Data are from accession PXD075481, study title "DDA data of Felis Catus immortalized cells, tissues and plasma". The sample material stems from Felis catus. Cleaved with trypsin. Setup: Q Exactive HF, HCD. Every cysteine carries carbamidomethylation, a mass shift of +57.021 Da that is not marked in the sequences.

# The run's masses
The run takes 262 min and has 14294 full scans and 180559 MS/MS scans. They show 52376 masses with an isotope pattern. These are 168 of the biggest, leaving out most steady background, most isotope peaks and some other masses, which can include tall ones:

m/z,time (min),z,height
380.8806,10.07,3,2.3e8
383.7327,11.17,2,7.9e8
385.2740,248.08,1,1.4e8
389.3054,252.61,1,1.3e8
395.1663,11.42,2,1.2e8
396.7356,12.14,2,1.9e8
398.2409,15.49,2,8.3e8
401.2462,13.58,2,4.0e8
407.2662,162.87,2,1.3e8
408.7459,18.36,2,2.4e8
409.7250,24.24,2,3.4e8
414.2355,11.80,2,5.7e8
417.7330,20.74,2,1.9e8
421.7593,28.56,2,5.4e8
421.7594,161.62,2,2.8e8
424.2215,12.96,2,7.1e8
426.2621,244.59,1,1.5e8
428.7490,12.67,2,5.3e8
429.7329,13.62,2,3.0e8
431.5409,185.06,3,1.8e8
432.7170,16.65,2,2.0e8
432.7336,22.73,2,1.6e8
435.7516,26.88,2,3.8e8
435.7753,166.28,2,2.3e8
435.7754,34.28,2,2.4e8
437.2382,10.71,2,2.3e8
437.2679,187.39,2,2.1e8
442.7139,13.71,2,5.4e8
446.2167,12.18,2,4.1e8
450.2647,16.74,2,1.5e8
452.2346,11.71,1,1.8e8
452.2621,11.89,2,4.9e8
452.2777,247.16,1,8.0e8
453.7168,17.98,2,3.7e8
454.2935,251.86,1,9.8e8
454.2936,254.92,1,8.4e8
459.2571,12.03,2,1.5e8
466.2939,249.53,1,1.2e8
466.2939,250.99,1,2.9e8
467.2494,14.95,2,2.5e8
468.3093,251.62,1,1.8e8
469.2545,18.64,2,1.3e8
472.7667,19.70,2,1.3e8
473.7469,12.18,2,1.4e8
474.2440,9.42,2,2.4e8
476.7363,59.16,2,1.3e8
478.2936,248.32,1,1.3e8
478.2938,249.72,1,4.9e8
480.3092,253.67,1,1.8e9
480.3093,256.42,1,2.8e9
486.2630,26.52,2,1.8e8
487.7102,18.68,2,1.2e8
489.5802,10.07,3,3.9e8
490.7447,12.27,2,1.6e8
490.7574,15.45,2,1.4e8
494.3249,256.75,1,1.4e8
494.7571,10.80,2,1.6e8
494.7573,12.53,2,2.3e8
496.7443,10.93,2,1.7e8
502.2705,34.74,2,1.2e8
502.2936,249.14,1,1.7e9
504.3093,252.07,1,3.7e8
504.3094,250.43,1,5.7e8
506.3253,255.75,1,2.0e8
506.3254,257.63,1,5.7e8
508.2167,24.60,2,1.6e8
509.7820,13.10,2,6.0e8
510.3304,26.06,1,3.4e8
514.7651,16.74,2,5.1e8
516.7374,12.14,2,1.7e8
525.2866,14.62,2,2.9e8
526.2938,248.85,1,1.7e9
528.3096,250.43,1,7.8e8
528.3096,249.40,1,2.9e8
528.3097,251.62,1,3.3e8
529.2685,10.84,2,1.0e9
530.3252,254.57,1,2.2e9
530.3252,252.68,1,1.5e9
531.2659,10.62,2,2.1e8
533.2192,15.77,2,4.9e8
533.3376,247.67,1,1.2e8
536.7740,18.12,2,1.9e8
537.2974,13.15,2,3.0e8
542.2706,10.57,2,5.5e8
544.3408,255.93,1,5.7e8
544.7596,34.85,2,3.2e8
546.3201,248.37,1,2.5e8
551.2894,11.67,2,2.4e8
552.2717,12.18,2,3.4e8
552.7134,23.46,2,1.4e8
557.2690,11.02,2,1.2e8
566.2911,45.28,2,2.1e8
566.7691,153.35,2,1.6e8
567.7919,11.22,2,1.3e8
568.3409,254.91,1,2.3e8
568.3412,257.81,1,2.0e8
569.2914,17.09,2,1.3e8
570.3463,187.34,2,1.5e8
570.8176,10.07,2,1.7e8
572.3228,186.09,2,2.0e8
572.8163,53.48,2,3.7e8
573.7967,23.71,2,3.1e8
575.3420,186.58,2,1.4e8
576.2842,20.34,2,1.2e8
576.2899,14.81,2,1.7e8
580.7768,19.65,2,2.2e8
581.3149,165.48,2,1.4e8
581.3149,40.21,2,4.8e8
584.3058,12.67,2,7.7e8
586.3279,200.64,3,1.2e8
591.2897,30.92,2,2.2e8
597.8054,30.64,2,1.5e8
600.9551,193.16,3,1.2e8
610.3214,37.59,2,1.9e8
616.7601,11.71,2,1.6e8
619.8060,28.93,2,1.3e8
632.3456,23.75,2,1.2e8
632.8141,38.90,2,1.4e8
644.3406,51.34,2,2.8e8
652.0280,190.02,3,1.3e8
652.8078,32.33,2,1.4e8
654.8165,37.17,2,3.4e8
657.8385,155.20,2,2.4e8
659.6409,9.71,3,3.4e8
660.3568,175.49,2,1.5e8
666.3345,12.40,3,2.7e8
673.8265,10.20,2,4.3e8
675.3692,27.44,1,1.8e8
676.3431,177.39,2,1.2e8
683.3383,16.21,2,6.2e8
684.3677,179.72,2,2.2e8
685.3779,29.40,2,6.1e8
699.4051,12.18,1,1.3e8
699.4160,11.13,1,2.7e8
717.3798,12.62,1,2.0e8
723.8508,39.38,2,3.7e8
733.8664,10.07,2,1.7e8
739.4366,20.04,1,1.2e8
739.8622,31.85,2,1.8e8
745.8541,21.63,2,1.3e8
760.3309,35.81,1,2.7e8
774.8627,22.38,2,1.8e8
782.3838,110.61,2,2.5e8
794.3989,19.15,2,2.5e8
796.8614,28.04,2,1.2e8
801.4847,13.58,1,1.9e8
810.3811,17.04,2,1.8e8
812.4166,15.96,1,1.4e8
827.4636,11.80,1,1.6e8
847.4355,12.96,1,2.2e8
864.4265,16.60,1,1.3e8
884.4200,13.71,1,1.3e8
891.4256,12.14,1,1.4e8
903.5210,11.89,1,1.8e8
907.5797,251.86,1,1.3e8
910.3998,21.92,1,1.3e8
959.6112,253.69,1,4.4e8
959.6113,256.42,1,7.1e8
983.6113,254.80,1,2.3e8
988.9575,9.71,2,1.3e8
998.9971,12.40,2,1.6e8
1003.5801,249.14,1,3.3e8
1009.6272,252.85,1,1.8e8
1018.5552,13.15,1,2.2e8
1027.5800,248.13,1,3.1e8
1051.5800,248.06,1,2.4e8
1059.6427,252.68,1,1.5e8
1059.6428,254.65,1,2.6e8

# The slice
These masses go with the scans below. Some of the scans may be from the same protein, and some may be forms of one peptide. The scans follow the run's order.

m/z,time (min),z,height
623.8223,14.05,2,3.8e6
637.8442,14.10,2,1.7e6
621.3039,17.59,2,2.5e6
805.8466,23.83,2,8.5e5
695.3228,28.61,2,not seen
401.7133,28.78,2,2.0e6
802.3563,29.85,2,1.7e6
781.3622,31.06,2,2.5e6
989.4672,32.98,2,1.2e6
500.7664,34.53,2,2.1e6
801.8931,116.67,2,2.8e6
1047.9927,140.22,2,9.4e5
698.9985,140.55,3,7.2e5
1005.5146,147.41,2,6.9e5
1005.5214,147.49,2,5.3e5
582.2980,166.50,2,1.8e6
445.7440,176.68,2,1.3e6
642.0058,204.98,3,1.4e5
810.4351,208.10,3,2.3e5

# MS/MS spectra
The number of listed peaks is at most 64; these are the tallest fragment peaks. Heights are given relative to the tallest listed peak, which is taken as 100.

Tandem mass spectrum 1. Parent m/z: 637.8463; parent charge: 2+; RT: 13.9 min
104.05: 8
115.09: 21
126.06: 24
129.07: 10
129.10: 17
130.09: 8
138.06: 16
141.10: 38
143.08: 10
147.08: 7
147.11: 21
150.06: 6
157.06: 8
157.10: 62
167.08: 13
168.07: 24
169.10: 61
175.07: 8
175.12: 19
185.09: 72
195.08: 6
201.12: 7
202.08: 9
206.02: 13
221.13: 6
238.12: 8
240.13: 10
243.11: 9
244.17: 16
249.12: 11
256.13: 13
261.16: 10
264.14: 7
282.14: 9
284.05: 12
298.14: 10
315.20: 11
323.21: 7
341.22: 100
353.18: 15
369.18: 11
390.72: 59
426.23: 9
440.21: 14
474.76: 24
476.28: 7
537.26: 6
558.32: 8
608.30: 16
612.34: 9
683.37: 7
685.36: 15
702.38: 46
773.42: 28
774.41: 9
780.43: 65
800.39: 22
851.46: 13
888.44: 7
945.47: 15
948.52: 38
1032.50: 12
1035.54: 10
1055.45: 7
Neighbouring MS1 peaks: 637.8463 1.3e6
Candidate: AAPSPAPAEAAPPK
Conf.: 0.99
Next best: -
Protein: BAG cochaperone 3 (BAG3, A0ABI7WYZ1)
Assignments:
* 115.09 = a2
* 129.10 = y1-H2O
* 130.09 = y1-NH3
* 143.08 = b2
* 147.11 = y1
* 238.12 = APS-H2O internal
* 240.13 = b3
* 244.17 = y2
* 256.13 = APS internal
* 264.14 = PSP-H2O internal
* 282.14 = PSP internal
* 323.21 = y3-H2O
* 341.22 = y3
* 353.18 = APSP internal
* 369.18 = APAE internal
* 390.72 = y8++
* 426.23 = y9++
* 440.21 = PAEAA internal
* 474.76 = y10++
* 537.26 = PAPAEA internal
* 612.34 = y6
* 683.37 = y7
* 780.43 = y8
* 851.46 = y9
* 948.52 = y10
* 1035.54 = y11

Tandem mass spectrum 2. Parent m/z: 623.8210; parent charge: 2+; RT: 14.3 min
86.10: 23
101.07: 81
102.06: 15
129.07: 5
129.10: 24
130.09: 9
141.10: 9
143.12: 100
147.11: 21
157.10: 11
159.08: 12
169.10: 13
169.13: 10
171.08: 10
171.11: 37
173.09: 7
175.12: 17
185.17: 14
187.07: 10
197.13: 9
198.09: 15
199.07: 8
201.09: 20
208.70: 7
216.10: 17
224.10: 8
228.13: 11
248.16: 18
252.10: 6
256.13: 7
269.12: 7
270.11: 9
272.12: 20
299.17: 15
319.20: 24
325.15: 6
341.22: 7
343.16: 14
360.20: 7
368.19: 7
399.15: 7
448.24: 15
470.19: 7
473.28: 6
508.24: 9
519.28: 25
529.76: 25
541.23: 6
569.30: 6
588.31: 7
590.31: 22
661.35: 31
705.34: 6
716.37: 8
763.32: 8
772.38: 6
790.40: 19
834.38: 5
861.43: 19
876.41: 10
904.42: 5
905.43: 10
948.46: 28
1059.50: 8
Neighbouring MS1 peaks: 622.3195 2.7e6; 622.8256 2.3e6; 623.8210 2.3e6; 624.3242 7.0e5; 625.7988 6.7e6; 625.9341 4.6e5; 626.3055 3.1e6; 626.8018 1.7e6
Candidate: AVQSAEAAAEATK
Conf.: 0.99
Next best: -
Protein: Triokinase/FMN cyclase (TKFC, A0ABI8ABE6)
Assignments:
* 101.07 = immonium Q
* 102.06 = immonium E
* 129.10 = y1-H2O
* 130.09 = y1-NH3
* 143.12 = a2
* 147.11 = y1
* 159.08 = SA internal
* 171.11 = b2
* 173.09 = AT internal
* 198.09 = QS-H2O internal
* 201.09 = AE internal
* 216.10 = QS internal
* 228.13 = VQ internal
* 248.16 = y2
* 272.12 = AEA internal
* 299.17 = b3
* 319.20 = y3
* 343.16 = AEAA internal
* 368.19 = b4-H2O
* 448.24 = y4
* 519.28 = y5
* 529.76 = y11-H2O++
* 590.31 = y6
* 661.35 = y7
* 772.38 = y8-H2O
* 790.40 = y8
* 861.43 = y9
* 948.46 = y10
* 1059.50 = y11-NH3

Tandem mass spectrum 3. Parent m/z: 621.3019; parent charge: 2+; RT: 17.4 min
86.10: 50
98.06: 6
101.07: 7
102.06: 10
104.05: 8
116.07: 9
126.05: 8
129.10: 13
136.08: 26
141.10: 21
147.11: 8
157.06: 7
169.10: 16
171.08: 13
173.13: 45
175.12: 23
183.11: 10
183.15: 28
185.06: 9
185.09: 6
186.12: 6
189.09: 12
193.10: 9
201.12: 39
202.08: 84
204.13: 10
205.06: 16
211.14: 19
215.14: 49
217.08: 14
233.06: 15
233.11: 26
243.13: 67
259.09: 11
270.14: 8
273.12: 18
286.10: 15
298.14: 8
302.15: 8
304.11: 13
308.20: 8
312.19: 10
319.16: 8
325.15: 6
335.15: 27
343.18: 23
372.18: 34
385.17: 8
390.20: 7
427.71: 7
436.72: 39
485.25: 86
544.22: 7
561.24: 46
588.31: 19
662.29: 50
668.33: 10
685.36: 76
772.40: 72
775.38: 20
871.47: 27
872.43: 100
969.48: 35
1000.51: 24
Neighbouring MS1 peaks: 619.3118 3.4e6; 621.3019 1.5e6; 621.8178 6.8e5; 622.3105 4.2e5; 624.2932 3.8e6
Candidate: SNAPPITPECR
Conf.: 0.99
Next best: -
Protein: Secretogranin-1 (CHGB, A0ABI7X7Z4)
Assignments:
* 86.10 = immonium L/I
* 102.06 = immonium E
* 175.12 = y1
* 185.06 = b2-NH3
* 202.08 = b2
* 273.12 = b3
* 308.20 = PPI internal
* 312.19 = PIT internal
* 335.15 = y2
* 427.71 = y7-H2O++
* 436.72 = y7++
* 485.25 = y8++
* 544.22 = y4-NH3
* 561.24 = y4
* 662.29 = y5
* 775.38 = y6
* 872.43 = y7
* 969.48 = y8
Probable second peptide in the scan: LEEVSPPASGTR [z=2] - b2 243.13, b3 372.18, y6 588.31, y7 685.36, y8 772.40, y9 871.47, y10 1000.51

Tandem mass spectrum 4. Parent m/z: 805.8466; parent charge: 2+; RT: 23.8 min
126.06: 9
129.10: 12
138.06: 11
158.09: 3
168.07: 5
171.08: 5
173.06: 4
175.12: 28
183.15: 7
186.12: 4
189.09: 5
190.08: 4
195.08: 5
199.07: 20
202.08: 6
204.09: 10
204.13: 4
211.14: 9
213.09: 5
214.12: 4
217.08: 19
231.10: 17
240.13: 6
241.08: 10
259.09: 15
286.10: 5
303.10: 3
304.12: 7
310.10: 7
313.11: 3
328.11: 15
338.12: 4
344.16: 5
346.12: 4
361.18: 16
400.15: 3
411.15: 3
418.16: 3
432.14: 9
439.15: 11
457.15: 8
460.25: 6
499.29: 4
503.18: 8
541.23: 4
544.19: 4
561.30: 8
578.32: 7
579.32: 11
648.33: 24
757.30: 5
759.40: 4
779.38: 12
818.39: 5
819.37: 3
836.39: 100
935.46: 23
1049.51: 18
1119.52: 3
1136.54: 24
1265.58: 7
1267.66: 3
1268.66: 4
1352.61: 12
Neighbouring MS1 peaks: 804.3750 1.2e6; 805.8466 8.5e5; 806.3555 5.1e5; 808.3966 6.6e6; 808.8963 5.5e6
Candidate: EESESNVGMSTVGER
Conf.: 0.99
Next best: -
Protein: Secretogranin-1 (CHGB, A0ABI7X7Z4)
Assignments:
* 158.09 = y1-NH3
* 171.08 = ST-H2O internal
* 175.12 = y1
* 186.12 = NV-CO internal
* 189.09 = ST internal
* 199.07 = ES-H2O internal
* 202.08 = SN internal
* 214.12 = NV internal
* 217.08 = ES internal
* 231.10 = a2
* 241.08 = b2-H2O
* 259.09 = b2
* 286.10 = SES-H2O internal
* 304.12 = SES internal
* 328.11 = b3-H2O
* 344.16 = y3-NH3
* 346.12 = b3
* 361.18 = y3
* 418.16 = SESN internal
* 457.15 = b4-H2O
* 460.25 = y4
* 544.19 = b5-H2O
* 561.30 = y5
* 648.33 = y6
* 757.30 = b7-H2O
* 779.38 = y7
* 819.37 = y8-NH3
* 836.39 = y8
* 935.46 = y9
* 1049.51 = y10
* 1119.52 = y11-NH3
* 1136.54 = y11
* 1265.58 = y12
* 1352.61 = y13

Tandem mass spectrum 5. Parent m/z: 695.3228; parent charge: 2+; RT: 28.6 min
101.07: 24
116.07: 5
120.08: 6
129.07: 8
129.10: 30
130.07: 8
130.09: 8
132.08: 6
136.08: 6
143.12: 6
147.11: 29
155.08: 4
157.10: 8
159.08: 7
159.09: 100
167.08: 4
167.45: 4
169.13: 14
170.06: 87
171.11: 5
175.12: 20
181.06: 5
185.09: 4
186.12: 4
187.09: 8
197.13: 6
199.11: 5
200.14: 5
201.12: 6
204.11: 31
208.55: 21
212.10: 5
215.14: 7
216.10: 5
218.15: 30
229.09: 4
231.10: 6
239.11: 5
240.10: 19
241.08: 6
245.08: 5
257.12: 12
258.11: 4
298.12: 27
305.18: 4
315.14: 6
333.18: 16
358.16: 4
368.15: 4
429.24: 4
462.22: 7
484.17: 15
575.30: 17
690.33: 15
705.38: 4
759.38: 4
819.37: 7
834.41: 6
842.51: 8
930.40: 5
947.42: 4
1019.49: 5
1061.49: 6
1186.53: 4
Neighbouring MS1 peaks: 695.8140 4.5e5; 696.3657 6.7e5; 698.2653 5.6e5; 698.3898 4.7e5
Candidate: WQQQEDLEDAK
Conf.: 0.99
Next best: -
Protein: Secretogranin-1 (CHGB, A0ABI7X7Z4)
Assignments:
* 101.07 = immonium Q
* 129.10 = y1-H2O
* 130.09 = y1-NH3
* 147.11 = y1
* 159.09 = immonium W
* 200.14 = y2-H2O
* 201.12 = y2-NH3
* 218.15 = y2
* 298.12 = b2-NH3
* 315.14 = b2
* 333.18 = y3
* 358.16 = EDL internal
* 462.22 = y4
* 575.30 = y5
* 690.33 = y6
* 819.37 = y7
* 930.40 = y8-NH3
* 947.42 = y8
* 1186.53 = y10-NH3

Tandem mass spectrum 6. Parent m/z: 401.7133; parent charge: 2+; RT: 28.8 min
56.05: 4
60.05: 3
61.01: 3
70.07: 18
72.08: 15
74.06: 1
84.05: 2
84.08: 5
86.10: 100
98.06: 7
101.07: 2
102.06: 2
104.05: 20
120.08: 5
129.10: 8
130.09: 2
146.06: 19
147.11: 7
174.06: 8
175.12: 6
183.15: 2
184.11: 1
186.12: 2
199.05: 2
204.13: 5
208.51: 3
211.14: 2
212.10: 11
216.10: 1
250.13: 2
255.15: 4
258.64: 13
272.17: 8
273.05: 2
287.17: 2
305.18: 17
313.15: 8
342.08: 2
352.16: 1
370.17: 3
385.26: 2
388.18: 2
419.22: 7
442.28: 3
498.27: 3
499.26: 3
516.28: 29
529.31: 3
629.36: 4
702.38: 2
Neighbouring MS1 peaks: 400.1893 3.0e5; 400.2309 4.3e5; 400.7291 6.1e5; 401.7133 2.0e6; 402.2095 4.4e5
Candidate: (+42.01)-MLPNTGK
Conf.: 0.99
Next best: -
Protein: Hydroxysteroid dehydrogenase-like protein 2 (HSDL2, A0ABI7WY11)
Assignments:
* 70.07 = immonium P
* 74.06 = immonium T
* 84.08 = immonium K-NH3
* 86.10 = immonium L/I
* 104.05 = immonium M
* 129.10 = y1-H2O
* 130.09 = y1-NH3
* 146.06 = a1
* 147.11 = y1
* 174.06 = b1
* 183.15 = LP-CO internal
* 184.11 = PN-CO internal
* 186.12 = y2-H2O
* 204.13 = y2
* 211.14 = LP internal
* 212.10 = PN internal
* 216.10 = NT internal
* 250.13 = y5-NH3++
* 258.64 = y5++
* 287.17 = y3-H2O
* 305.18 = y3
* 313.15 = PNT internal
* 370.17 = PNTG internal
* 419.22 = y4
* 498.27 = y5-H2O
* 516.28 = y5
* 629.36 = y6

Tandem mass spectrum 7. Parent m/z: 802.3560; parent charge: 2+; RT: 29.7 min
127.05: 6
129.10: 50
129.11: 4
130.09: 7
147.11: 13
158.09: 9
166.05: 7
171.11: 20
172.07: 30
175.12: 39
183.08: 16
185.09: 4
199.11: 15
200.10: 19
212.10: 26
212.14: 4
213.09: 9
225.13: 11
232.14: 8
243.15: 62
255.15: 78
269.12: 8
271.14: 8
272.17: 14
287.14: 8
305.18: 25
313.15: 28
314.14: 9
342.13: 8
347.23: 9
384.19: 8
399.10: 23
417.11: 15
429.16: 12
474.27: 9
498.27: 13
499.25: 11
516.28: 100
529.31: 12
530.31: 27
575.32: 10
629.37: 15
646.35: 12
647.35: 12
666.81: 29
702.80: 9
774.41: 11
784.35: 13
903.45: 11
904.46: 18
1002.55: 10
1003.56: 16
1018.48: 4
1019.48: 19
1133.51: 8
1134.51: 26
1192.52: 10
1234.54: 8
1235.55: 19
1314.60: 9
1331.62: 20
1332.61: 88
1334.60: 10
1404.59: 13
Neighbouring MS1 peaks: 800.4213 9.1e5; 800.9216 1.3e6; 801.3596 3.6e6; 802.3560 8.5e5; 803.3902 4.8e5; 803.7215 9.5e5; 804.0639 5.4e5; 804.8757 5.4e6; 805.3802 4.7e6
Candidate: AQPDEEDEDEVSLK
Conf.: 0.90
Next best: -
Protein: peptidylprolyl isomerase (FKBP15, A0ABI7XK89)
Assignments:
* 129.10 = y1-H2O
* 130.09 = y1-NH3
* 147.11 = y1
* 183.08 = b2-NH3
* 200.10 = b2
* 347.23 = y3
* 702.80 = y12++
* 1192.52 = y10
* 1404.59 = y12

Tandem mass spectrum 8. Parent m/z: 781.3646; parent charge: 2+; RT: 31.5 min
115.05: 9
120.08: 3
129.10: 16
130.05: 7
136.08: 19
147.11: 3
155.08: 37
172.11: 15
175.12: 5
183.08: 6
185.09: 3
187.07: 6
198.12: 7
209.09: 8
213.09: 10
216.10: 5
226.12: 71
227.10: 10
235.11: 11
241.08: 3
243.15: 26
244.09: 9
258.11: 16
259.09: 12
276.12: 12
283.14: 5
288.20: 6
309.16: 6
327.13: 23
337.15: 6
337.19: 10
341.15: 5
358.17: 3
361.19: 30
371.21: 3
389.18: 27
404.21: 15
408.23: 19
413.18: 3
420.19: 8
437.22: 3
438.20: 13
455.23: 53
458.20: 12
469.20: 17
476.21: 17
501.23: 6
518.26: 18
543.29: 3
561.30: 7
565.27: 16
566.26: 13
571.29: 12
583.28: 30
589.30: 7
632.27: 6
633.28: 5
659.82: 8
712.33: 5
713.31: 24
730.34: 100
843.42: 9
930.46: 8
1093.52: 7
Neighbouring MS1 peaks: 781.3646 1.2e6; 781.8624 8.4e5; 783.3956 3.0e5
Candidate: GGEPGAYSIPDNKQE
Conf.: 0.99
Next best: -
Protein: Secretogranin-1 (CHGB, A0ABI7X7Z4)
Assignments:
* 115.05 = b2
* 130.05 = y1-H2O
* 136.08 = immonium Y
* 216.10 = a3
* 226.12 = PGA internal
* 244.09 = b3
* 258.11 = y2-H2O
* 259.09 = y2-NH3
* 276.12 = y2
* 327.13 = PDN internal
* 341.15 = b4
* 358.17 = DNK internal
* 371.21 = NKQ internal
* 389.18 = PGAY internal
* 404.21 = y3
* 455.23 = PDNK internal
* 469.20 = b6
* 476.21 = PGAYS internal
* 501.23 = y4-NH3
* 518.26 = y4
* 583.28 = PDNKQ internal
* 589.30 = PGAYSI internal
* 632.27 = b7
* 633.28 = y5
* 659.82 = y12++
* 712.33 = y6-H2O
* 713.31 = y6-NH3
* 730.34 = y6
* 843.42 = y7
* 930.46 = y8
* 1093.52 = y9

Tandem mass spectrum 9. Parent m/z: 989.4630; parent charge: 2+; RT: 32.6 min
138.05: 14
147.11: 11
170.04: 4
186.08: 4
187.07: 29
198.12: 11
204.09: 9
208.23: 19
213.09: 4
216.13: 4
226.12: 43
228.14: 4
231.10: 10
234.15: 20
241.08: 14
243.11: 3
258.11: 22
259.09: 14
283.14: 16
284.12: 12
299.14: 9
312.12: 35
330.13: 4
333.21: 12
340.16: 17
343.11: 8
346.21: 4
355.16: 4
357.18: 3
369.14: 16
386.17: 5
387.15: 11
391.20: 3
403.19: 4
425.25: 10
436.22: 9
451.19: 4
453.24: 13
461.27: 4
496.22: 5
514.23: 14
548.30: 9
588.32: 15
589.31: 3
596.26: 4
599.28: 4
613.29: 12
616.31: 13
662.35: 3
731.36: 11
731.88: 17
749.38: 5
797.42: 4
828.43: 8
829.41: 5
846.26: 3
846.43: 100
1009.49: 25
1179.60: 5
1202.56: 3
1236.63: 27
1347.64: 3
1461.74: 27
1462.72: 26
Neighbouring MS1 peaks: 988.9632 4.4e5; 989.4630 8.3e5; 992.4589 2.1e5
Candidate: EEAGEPQGGLYPSNSQVSK via the M+1 peak
Conf.: 0.90
Next best: EEAGEPQ(+0.98)GGLYPSNSQVSK, probability 0.10
Protein: Secretogranin-1 (CHGB, A0ABI7X7Z4)
Assignments for the leading candidate:
* 147.11 = y1
* 187.07 = GE internal
* 198.12 = PQ-CO internal
* 216.13 = y2-H2O
* 226.12 = PQ internal
* 228.14 = QV internal
* 231.10 = a2
* 234.15 = y2
* 241.08 = b2-H2O
* 243.11 = QGG internal
* 258.11 = EAG internal
* 259.09 = b2
* 283.14 = PQG internal
* 284.12 = GEP internal
* 299.14 = PSN internal
* 312.12 = b3-H2O
* 330.13 = b3
* 333.21 = y3
* 340.16 = PQGG internal
* 355.16 = EPQ internal
* 369.14 = b4-H2O
* 386.17 = PSNS internal
* 387.15 = b4
* 391.20 = GGLY internal
* 453.24 = PQGGL internal
* 461.27 = y4
* 514.23 = PSNSQ internal
* 548.30 = y5
* 613.29 = PSNSQV internal
* 616.31 = PQGGLY internal
* 662.35 = y6
* 731.36 = y14++
* 749.38 = y7
* 828.43 = y8-H2O
* 829.41 = y8-NH3
* 846.43 = y8
* 1009.49 = y9
* 1179.60 = y11
* 1236.63 = y12
* 1347.64 = y13-NH3
* 1461.74 = y14

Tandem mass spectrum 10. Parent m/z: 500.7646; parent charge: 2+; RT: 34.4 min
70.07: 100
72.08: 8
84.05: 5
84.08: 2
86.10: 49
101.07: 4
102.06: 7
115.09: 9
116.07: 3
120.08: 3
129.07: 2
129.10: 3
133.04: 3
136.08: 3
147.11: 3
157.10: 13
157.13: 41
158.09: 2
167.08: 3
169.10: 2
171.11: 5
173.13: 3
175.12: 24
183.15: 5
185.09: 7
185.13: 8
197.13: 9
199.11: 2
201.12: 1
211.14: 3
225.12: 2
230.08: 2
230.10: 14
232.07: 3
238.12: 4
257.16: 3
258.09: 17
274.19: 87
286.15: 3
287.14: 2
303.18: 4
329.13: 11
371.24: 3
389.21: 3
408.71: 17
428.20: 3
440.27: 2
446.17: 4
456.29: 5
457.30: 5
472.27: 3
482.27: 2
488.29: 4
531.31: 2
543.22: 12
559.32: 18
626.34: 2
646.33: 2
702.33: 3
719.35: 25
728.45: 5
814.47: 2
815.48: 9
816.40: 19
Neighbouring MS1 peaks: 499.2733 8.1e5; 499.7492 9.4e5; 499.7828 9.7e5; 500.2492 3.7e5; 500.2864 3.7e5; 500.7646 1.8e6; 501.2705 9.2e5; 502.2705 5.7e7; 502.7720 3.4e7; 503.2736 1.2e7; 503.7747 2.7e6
Candidate: ALPCAVDVR
Conf.: 0.99
Next best: -
Protein: Hydroxysteroid dehydrogenase-like protein 2 (HSDL2, A0ABI7WY11)
Assignments:
* 70.07 = immonium P
* 72.08 = immonium V
* 86.10 = immonium L/I
* 133.04 = immonium C(cam)
* 157.13 = a2
* 158.09 = y1-NH3
* 171.11 = AV internal
* 175.12 = y1
* 183.15 = LP-CO internal
* 185.13 = b2
* 211.14 = LP internal
* 230.10 = PC-CO internal
* 232.07 = CA internal
* 257.16 = y2-NH3
* 258.09 = PC internal
* 274.19 = y2
* 329.13 = PCA internal
* 389.21 = y3
* 408.71 = y7++
* 428.20 = PCAV internal
* 446.17 = CAVD internal
* 488.29 = y4
* 543.22 = PCAVD internal
* 559.32 = y5
* 702.33 = y6-NH3
* 719.35 = y6
* 816.40 = y7

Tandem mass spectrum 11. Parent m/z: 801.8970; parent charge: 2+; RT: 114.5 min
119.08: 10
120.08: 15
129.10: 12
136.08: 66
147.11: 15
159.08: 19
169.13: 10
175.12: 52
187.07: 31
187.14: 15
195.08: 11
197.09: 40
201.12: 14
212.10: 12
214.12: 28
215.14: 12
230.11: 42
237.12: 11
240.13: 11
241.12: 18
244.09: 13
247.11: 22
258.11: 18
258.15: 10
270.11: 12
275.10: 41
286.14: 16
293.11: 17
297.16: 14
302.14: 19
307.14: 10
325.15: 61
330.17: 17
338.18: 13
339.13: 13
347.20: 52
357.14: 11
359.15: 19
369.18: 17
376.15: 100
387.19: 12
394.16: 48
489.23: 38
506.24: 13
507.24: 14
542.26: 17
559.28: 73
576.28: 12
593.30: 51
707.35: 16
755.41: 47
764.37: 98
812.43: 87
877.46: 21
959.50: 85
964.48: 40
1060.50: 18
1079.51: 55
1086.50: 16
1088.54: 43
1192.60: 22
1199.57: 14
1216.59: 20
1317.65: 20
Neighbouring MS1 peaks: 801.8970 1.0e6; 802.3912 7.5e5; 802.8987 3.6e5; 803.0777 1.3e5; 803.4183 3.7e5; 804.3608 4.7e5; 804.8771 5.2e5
Candidate: N(+0.98)AVTQEFGPVPDTAR
Conf.: 0.98
Next best: -
Protein: Aconitate hydratase, mitochondrial (ACO2, A0ABI8ADN6)
Assignments:
* 120.08 = immonium F
* 159.08 = a2
* 175.12 = y1
* 187.07 = b2
* 258.15 = a3
* 286.14 = b3
* 347.20 = y3
* 359.15 = TQE internal
* 369.18 = b4-H2O
* 387.19 = b4
* 542.26 = y5-NH3
* 559.28 = y5
* 755.41 = y7
* 812.43 = y8
* 959.50 = y9
* 1088.54 = y10
* 1199.57 = y11-NH3
* 1216.59 = y11
* 1317.65 = y12

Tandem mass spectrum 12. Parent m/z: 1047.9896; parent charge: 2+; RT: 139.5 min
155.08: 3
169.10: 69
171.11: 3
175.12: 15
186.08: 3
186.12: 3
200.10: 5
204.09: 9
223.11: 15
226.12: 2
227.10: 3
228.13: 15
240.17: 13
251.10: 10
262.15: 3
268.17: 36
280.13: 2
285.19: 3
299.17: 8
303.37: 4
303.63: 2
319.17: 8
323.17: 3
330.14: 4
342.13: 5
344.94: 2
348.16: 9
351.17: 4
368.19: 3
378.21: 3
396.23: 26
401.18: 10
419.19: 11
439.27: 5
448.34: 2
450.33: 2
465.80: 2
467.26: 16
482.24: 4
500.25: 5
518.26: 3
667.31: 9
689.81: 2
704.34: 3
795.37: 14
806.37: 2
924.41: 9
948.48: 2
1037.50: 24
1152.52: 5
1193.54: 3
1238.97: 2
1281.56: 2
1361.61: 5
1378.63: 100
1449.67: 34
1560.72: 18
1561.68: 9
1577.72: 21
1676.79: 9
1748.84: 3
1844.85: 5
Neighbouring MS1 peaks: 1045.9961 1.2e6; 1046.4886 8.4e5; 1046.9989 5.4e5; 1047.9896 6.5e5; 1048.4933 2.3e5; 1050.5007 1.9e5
Candidate: SYPAVQAPEDLEQGQYGSR
Conf.: 0.99
Next best: -
Protein: Secretogranin-1 (CHGB, A0ABI7X7Z4)
Assignments:
* 169.10 = PA internal
* 171.11 = AV internal
* 175.12 = y1
* 200.10 = QA internal
* 223.11 = a2
* 227.10 = PE internal
* 228.13 = VQ internal
* 251.10 = b2
* 262.15 = y2
* 268.17 = PAV internal
* 299.17 = AVQ internal
* 319.17 = y3
* 330.14 = b3-H2O
* 342.13 = PED internal
* 348.16 = b3
* 396.23 = PAVQ internal
* 401.18 = b4-H2O
* 419.19 = b4
* 467.26 = PAVQA internal
* 482.24 = y4
* 500.25 = b5-H2O
* 518.26 = b5
* 667.31 = y6
* 689.81 = y12++
* 795.37 = y7
* 924.41 = y8
* 1037.50 = y9
* 1152.52 = y10
* 1281.56 = y11
* 1361.61 = y12-NH3
* 1378.63 = y12
* 1449.67 = y13
* 1577.72 = y14
* 1676.79 = y15
* 1844.85 = y17

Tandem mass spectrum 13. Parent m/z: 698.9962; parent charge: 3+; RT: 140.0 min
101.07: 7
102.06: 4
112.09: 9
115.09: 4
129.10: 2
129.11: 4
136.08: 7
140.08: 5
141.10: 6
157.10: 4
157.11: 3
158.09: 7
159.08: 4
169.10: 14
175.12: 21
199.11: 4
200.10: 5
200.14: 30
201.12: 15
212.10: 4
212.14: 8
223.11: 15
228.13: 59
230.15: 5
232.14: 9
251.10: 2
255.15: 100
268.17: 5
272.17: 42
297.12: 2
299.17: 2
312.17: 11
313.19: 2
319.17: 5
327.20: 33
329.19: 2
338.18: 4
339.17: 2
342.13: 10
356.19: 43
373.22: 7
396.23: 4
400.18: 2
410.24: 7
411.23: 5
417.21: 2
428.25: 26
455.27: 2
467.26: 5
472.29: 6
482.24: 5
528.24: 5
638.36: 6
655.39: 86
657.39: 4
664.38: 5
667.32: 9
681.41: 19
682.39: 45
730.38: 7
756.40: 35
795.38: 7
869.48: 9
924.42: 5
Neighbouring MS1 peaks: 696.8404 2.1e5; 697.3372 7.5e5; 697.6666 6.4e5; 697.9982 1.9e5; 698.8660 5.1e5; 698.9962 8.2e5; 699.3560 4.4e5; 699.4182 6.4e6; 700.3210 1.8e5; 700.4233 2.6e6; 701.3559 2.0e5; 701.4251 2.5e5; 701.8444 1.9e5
The same neutral mass as scan 12, at another charge and at about the same time. Shared peaks include scan 12's b2, y1, y3, y4, y6, y7 and y8.
Candidate: SYPAVQAPEDLEQGQYGSR
Conf.: 0.90
Next best: -
Protein: Secretogranin-1 (CHGB, A0ABI7X7Z4)
Assignments:
* 101.07 = immonium Q
* 102.06 = immonium E
* 112.09 = immonium R-NH3
* 129.11 = immonium R
* 136.08 = immonium Y
* 157.11 = y1-H2O
* 158.09 = y1-NH3
* 175.12 = y1
* 223.11 = a2
* 251.10 = b2
* 319.17 = y3
* 482.24 = y4
* 667.32 = y6
* 795.38 = y7
* 924.42 = y8

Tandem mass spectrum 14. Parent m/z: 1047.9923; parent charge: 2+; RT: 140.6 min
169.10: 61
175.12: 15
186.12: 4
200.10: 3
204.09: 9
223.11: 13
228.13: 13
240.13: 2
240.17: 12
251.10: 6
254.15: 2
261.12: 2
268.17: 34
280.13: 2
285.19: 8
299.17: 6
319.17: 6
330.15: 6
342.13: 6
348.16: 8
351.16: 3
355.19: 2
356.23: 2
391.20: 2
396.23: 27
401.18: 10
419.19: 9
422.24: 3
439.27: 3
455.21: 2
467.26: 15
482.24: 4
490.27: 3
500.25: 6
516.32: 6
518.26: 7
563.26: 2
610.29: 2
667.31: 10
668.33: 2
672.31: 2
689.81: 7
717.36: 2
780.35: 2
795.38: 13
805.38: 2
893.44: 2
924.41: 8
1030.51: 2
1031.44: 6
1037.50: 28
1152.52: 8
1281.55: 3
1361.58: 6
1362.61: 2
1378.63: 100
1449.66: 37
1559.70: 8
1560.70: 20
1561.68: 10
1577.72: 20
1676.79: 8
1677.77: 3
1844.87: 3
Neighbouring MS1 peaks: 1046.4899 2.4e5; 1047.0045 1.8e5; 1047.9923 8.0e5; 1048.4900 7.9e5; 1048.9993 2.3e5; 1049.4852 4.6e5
Same neutral mass as scan 13, in a different charge state. The peaks in common include scan 13's b2, y1, y3, y4, y6, y7 and y8.
Candidate: SYPAVQAPEDLEQGQYGSR
Conf.: 0.99
Next best: -
Protein: Secretogranin-1 (CHGB, A0ABI7X7Z4)
Assignments:
* 169.10 = PA internal
* 175.12 = y1
* 200.10 = QA internal
* 223.11 = a2
* 228.13 = VQ internal
* 251.10 = b2
* 261.12 = YP internal
* 268.17 = PAV internal
* 299.17 = AVQ internal
* 319.17 = y3
* 330.15 = b3-H2O
* 342.13 = PED internal
* 348.16 = b3
* 391.20 = a4
* 396.23 = PAVQ internal
* 401.18 = b4-H2O
* 419.19 = b4
* 455.21 = PEDL internal
* 467.26 = PAVQA internal
* 482.24 = y4
* 490.27 = a5
* 500.25 = b5-H2O
* 518.26 = b5
* 610.29 = y5
* 667.31 = y6
* 689.81 = y12++
* 717.36 = b7
* 780.35 = y14-H2O++
* 795.38 = y7
* 924.41 = y8
* 1037.50 = y9
* 1152.52 = y10
* 1281.55 = y11
* 1361.58 = y12-NH3
* 1378.63 = y12
* 1449.66 = y13
* 1559.70 = y14-H2O
* 1560.70 = y14-NH3
* 1577.72 = y14
* 1676.79 = y15
* 1844.87 = y17

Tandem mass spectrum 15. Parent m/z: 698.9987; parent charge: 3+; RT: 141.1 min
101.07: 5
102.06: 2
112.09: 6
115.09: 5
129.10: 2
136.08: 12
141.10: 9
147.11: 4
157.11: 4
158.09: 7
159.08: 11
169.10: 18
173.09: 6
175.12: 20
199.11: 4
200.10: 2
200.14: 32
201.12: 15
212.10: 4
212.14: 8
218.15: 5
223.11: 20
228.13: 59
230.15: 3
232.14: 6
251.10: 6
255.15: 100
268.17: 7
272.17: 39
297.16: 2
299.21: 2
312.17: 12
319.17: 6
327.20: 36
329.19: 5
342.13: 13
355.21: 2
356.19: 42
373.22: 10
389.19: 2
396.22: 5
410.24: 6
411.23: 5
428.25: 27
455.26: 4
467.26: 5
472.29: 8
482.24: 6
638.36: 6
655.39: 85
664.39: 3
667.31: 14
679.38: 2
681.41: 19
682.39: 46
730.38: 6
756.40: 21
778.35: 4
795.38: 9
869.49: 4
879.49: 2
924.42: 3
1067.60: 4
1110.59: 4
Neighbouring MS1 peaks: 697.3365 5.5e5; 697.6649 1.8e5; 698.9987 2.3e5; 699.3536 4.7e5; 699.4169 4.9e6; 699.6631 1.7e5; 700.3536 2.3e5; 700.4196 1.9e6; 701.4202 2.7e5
Same neutral mass as scan 14, in a different charge state and at about the same time. Shared peaks include scan 14's b2, y1, y3, y4, y6, y7 and y8.
Candidate: SYPAVQAPEDLEQGQYGSR
Conf.: 0.90
Next best: -
Protein: Secretogranin-1 (CHGB, A0ABI7X7Z4)
Assignments:
* 101.07 = immonium Q
* 102.06 = immonium E
* 112.09 = immonium R-NH3
* 136.08 = immonium Y
* 157.11 = y1-H2O
* 158.09 = y1-NH3
* 175.12 = y1
* 223.11 = a2
* 251.10 = b2
* 319.17 = y3
* 389.19 = y7-H2O++
* 482.24 = y4
* 667.31 = y6
* 778.35 = y7-NH3
* 795.38 = y7
* 924.42 = y8

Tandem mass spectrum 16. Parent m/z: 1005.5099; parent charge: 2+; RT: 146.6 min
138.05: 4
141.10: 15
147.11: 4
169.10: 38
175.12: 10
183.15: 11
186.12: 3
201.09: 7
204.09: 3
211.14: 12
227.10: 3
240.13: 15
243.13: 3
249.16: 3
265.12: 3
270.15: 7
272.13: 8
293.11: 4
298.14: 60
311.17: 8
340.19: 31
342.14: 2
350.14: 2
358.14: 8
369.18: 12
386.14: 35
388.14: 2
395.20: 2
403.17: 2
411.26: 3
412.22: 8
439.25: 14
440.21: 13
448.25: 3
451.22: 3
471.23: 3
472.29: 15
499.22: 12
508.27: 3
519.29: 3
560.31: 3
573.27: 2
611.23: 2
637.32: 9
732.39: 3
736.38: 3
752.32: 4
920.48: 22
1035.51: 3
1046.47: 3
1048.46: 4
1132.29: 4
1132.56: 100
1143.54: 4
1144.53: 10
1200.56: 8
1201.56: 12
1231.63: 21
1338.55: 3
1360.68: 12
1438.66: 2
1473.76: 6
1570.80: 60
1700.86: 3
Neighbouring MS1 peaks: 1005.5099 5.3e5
Candidate: AAPAEPLEVPDSTATGGLASR
Conf.: 0.98
Next best: -
Protein: Triokinase/FMN cyclase (TKFC, A0ABI8ABE6)
Assignments:
* 175.12 = y1
* 240.13 = b3
* 298.14 = PAE internal
* 311.17 = b4
* 340.19 = EPL internal
* 369.18 = APAE internal
* 395.20 = PAEP internal
* 412.22 = a5
* 439.25 = PLEV internal
* 440.21 = b5
* 508.27 = PAEPL internal
* 560.31 = y6
* 637.32 = PAEPLE internal
* 732.39 = y8
* 920.48 = y10
* 1035.51 = y11
* 1132.56 = y12
* 1231.63 = y13
* 1360.68 = y14
* 1473.76 = y15
* 1570.80 = y16

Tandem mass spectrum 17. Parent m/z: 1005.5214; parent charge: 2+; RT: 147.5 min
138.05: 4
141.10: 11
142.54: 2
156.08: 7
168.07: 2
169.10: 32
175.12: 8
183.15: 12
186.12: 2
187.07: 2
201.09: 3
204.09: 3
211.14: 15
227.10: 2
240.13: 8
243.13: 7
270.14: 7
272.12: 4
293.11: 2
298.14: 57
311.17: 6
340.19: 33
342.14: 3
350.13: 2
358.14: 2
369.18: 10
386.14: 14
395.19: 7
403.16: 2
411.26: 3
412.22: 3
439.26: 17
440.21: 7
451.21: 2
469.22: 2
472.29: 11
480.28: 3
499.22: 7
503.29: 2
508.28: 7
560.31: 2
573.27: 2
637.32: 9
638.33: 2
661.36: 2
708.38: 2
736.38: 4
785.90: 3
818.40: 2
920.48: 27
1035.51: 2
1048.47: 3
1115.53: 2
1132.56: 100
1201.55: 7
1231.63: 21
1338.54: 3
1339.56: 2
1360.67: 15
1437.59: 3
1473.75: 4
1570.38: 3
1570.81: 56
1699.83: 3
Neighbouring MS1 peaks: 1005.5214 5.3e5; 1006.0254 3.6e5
The same precursor as scan 16. Recurring here: that scan's y6, y10, y11, y12, y13, y14, y15 and y16.
Candidate: AAPAEPLEVPDSTATGGLASR
Conf.: 0.98
Next best: -
Protein: Triokinase/FMN cyclase (TKFC, A0ABI8ABE6)
Assignments:
* 141.10 = AP-CO internal
* 169.10 = AP internal
* 175.12 = y1
* 183.15 = PL-CO internal
* 201.09 = AE internal
* 211.14 = PL internal
* 227.10 = EP internal
* 240.13 = b3
* 243.13 = LE internal
* 298.14 = PAE internal
* 311.17 = b4
* 340.19 = EPL internal
* 369.18 = APAE internal
* 395.19 = PAEP internal
* 412.22 = a5
* 439.26 = PLEV internal
* 440.21 = b5
* 503.29 = y5
* 508.28 = PAEPL internal
* 560.31 = y6
* 637.32 = PAEPLE internal
* 661.36 = y7
* 785.90 = y16++
* 920.48 = y10
* 1035.51 = y11
* 1115.53 = y12-NH3
* 1132.56 = y12
* 1231.63 = y13
* 1360.67 = y14
* 1473.75 = y15
* 1570.81 = y16
* 1699.83 = y17

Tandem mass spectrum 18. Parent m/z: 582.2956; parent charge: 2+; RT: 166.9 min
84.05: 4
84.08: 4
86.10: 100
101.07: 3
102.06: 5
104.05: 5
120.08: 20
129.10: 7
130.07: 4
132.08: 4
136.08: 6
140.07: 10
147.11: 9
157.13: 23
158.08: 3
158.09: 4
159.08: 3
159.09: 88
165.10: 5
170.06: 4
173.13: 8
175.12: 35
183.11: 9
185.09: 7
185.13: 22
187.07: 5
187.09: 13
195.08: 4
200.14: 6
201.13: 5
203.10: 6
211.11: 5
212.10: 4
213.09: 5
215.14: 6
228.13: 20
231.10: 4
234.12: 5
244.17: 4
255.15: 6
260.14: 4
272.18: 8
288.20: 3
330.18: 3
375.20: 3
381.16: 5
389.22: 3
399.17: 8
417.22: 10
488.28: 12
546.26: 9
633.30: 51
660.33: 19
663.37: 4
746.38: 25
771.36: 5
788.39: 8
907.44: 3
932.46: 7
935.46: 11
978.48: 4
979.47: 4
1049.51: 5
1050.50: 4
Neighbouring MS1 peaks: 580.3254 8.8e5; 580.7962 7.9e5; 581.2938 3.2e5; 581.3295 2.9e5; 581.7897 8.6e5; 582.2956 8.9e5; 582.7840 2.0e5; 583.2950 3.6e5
Candidate: unidentified
Part of the spectrum fits: INFQGDVVDR [z=2] - y1 175.12, b2 228.13, b3 375.20, y3 389.22, y4 488.28, y6 660.33, y7 788.39, y8 935.46

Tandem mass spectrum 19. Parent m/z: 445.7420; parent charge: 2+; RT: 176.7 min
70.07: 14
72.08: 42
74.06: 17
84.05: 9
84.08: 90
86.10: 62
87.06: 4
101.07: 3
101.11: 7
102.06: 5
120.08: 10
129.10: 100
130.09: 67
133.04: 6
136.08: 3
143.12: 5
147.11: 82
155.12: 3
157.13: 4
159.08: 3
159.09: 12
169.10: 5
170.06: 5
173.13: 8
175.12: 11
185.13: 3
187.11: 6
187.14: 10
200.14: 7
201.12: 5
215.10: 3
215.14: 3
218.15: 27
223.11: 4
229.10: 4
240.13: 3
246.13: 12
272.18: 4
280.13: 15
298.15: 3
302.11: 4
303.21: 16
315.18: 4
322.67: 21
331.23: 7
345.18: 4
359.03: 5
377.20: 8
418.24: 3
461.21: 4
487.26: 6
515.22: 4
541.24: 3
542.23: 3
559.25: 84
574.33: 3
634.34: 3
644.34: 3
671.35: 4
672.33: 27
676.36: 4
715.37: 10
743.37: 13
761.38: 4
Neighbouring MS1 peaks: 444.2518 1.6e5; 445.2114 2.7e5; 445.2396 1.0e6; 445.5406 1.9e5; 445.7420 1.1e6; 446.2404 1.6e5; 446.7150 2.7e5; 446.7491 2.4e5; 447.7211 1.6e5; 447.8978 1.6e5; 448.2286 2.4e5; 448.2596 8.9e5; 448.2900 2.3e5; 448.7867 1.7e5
Candidate: TGREDIAK via the M+1 peak
Conf.: 0.98
Next best: -
Protein: Aconitate hydratase, mitochondrial (ACO2, A0ABI8ADN6)
Assignments:
* 74.06 = a1
* 84.05 = immonium E-H2O
* 84.08 = immonium K-NH3
* 86.10 = immonium L/I
* 101.11 = immonium K
* 102.06 = immonium E
* 129.10 = y1-H2O
* 130.09 = y1-NH3
* 147.11 = y1
* 157.13 = IA-CO internal
* 159.08 = b2
* 185.13 = IA internal
* 200.14 = y2-H2O
* 201.12 = y2-NH3
* 218.15 = y2
* 280.13 = b5++
* 298.15 = b3-NH3
* 315.18 = b3
* 331.23 = y3
* 541.24 = b5-H2O
* 542.23 = b5-NH3
* 559.25 = b5
* 644.34 = a6
* 672.33 = b6
* 715.37 = a7
* 743.37 = b7

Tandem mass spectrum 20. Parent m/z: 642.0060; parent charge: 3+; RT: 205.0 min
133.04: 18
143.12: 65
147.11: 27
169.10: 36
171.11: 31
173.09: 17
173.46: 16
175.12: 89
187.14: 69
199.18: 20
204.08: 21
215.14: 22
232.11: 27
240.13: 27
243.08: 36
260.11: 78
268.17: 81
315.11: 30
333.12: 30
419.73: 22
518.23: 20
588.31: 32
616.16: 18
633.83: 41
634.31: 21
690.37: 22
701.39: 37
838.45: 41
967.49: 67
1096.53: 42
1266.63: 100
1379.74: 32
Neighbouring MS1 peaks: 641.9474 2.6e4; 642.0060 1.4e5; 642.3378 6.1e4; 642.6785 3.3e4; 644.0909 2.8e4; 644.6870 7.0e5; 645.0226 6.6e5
Candidate: VCATLLGLEEHLNALDR
Conf.: 0.99
Next best: -
Protein: Triokinase/FMN cyclase (TKFC, A0ABI8ABE6)
Assignments:
* 133.04 = immonium C(cam)
* 143.12 = LG-CO internal
* 171.11 = LG internal
* 175.12 = y1
* 187.14 = TL-CO internal
* 215.14 = TL internal
* 232.11 = a2
* 260.11 = b2
* 315.11 = CAT-H2O internal
* 333.12 = CAT internal
* 419.73 = y7++
* 588.31 = y5
* 633.83 = y11++
* 690.37 = y12++
* 701.39 = y6
* 838.45 = y7
* 967.49 = y8
* 1096.53 = y9
* 1266.63 = y11
* 1379.74 = y12

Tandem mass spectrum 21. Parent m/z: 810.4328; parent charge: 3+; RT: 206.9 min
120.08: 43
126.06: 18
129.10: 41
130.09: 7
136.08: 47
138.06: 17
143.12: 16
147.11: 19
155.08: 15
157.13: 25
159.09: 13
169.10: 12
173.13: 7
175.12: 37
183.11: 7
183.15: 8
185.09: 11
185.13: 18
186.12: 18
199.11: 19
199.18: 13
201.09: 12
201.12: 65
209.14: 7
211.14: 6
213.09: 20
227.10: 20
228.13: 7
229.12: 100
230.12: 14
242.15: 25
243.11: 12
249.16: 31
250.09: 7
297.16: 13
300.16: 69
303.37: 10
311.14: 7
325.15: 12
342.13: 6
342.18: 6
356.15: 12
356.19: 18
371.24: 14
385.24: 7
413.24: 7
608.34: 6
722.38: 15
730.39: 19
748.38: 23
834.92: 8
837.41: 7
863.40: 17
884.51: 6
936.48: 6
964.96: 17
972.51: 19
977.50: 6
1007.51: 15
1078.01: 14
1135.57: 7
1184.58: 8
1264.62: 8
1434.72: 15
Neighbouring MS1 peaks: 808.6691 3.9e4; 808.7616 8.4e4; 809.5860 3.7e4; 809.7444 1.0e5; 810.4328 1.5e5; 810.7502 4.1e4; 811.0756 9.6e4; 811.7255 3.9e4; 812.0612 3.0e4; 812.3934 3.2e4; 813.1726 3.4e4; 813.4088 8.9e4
Candidate: VEAILQNVQGLEQAVDNFEGKK
Conf.: 0.99
Next best: -
Protein: BAG cochaperone 3 (BAG3, A0ABI7WYZ1)
Assignments:
* 120.08 = immonium F
* 129.10 = y1-H2O
* 130.09 = y1-NH3
* 147.11 = y1
* 201.12 = a2
* 229.12 = b2
* 300.16 = b3
* 342.18 = QNV internal
* 356.19 = LQN internal
* 385.24 = a4
* 413.24 = b4
* 608.34 = y5
* 722.38 = y6
* 837.41 = y7
* 936.48 = y8
* 1007.51 = y9
* 1135.57 = y10
* 1264.62 = y11
* 1434.72 = y13

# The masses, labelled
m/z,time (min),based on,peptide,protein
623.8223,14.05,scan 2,AVQSAEAAAEATK,TKFC
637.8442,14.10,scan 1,AAPSPAPAEAAPPK,BAG3
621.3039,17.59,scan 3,SNAPPITPECR,CHGB
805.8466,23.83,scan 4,EESESNVGMSTVGER,CHGB
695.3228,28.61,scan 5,WQQQEDLEDAK,CHGB
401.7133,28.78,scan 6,(+42.01)-MLPNTGK,HSDL2
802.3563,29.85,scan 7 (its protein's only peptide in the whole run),AQPDEEDEDEVSLK,FKBP15 (rests on one peptide)
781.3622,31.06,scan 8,GGEPGAYSIPDNKQE,CHGB
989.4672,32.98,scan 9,EEAGEPQGGLYPSNSQVSK via the M+1 peak,CHGB
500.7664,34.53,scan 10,ALPCAVDVR,HSDL2
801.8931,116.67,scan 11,N(+0.98)AVTQEFGPVPDTAR,ACO2
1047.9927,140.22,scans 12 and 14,SYPAVQAPEDLEQGQYGSR,CHGB
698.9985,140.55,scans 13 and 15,SYPAVQAPEDLEQGQYGSR,CHGB
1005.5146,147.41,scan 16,AAPAEPLEVPDSTATGGLASR,TKFC
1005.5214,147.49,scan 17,AAPAEPLEVPDSTATGGLASR,TKFC
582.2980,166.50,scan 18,unlabelled,-
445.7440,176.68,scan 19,TGREDIAK via the M+1 peak,ACO2
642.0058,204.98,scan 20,VCATLLGLEEHLNALDR,TKFC
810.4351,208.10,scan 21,VEAILQNVQGLEQAVDNFEGKK,BAG3

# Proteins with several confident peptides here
- Scans 1 and 21: 2 peptides of BAG cochaperone 3 (BAG3, A0ABI7WYZ1). These scans cover residues 399-412 and 428-449 of its 579 residues.
- Scans 2, 16, 17 and 20: 3 peptides of Triokinase/FMN cyclase (TKFC, A0ABI8ABE6). These scans cover residues 352-372, 381-397 and 523-535 of its 578 residues.
- Scans 3, 4, 5, 8, 9, 12, 13, 14 and 15: 6 peptides of Secretogranin-1 (CHGB, A0ABI7X7Z4). These scans cover residues 50-60, 129-147, 306-320, 344-362, 417-431 and 477-487 of its 671 residues.
- Scans 6 and 10: 2 peptides of Hydroxysteroid dehydrogenase-like protein 2 (HSDL2, A0ABI7WY11). These scans cover residues 1-7 and 68-76 of its 418 residues.
- Scans 11 and 19: 2 peptides of Aconitate hydratase, mitochondrial (ACO2, A0ABI8ADN6). These scans cover residues 317-324 and 641-655 of its 788 residues.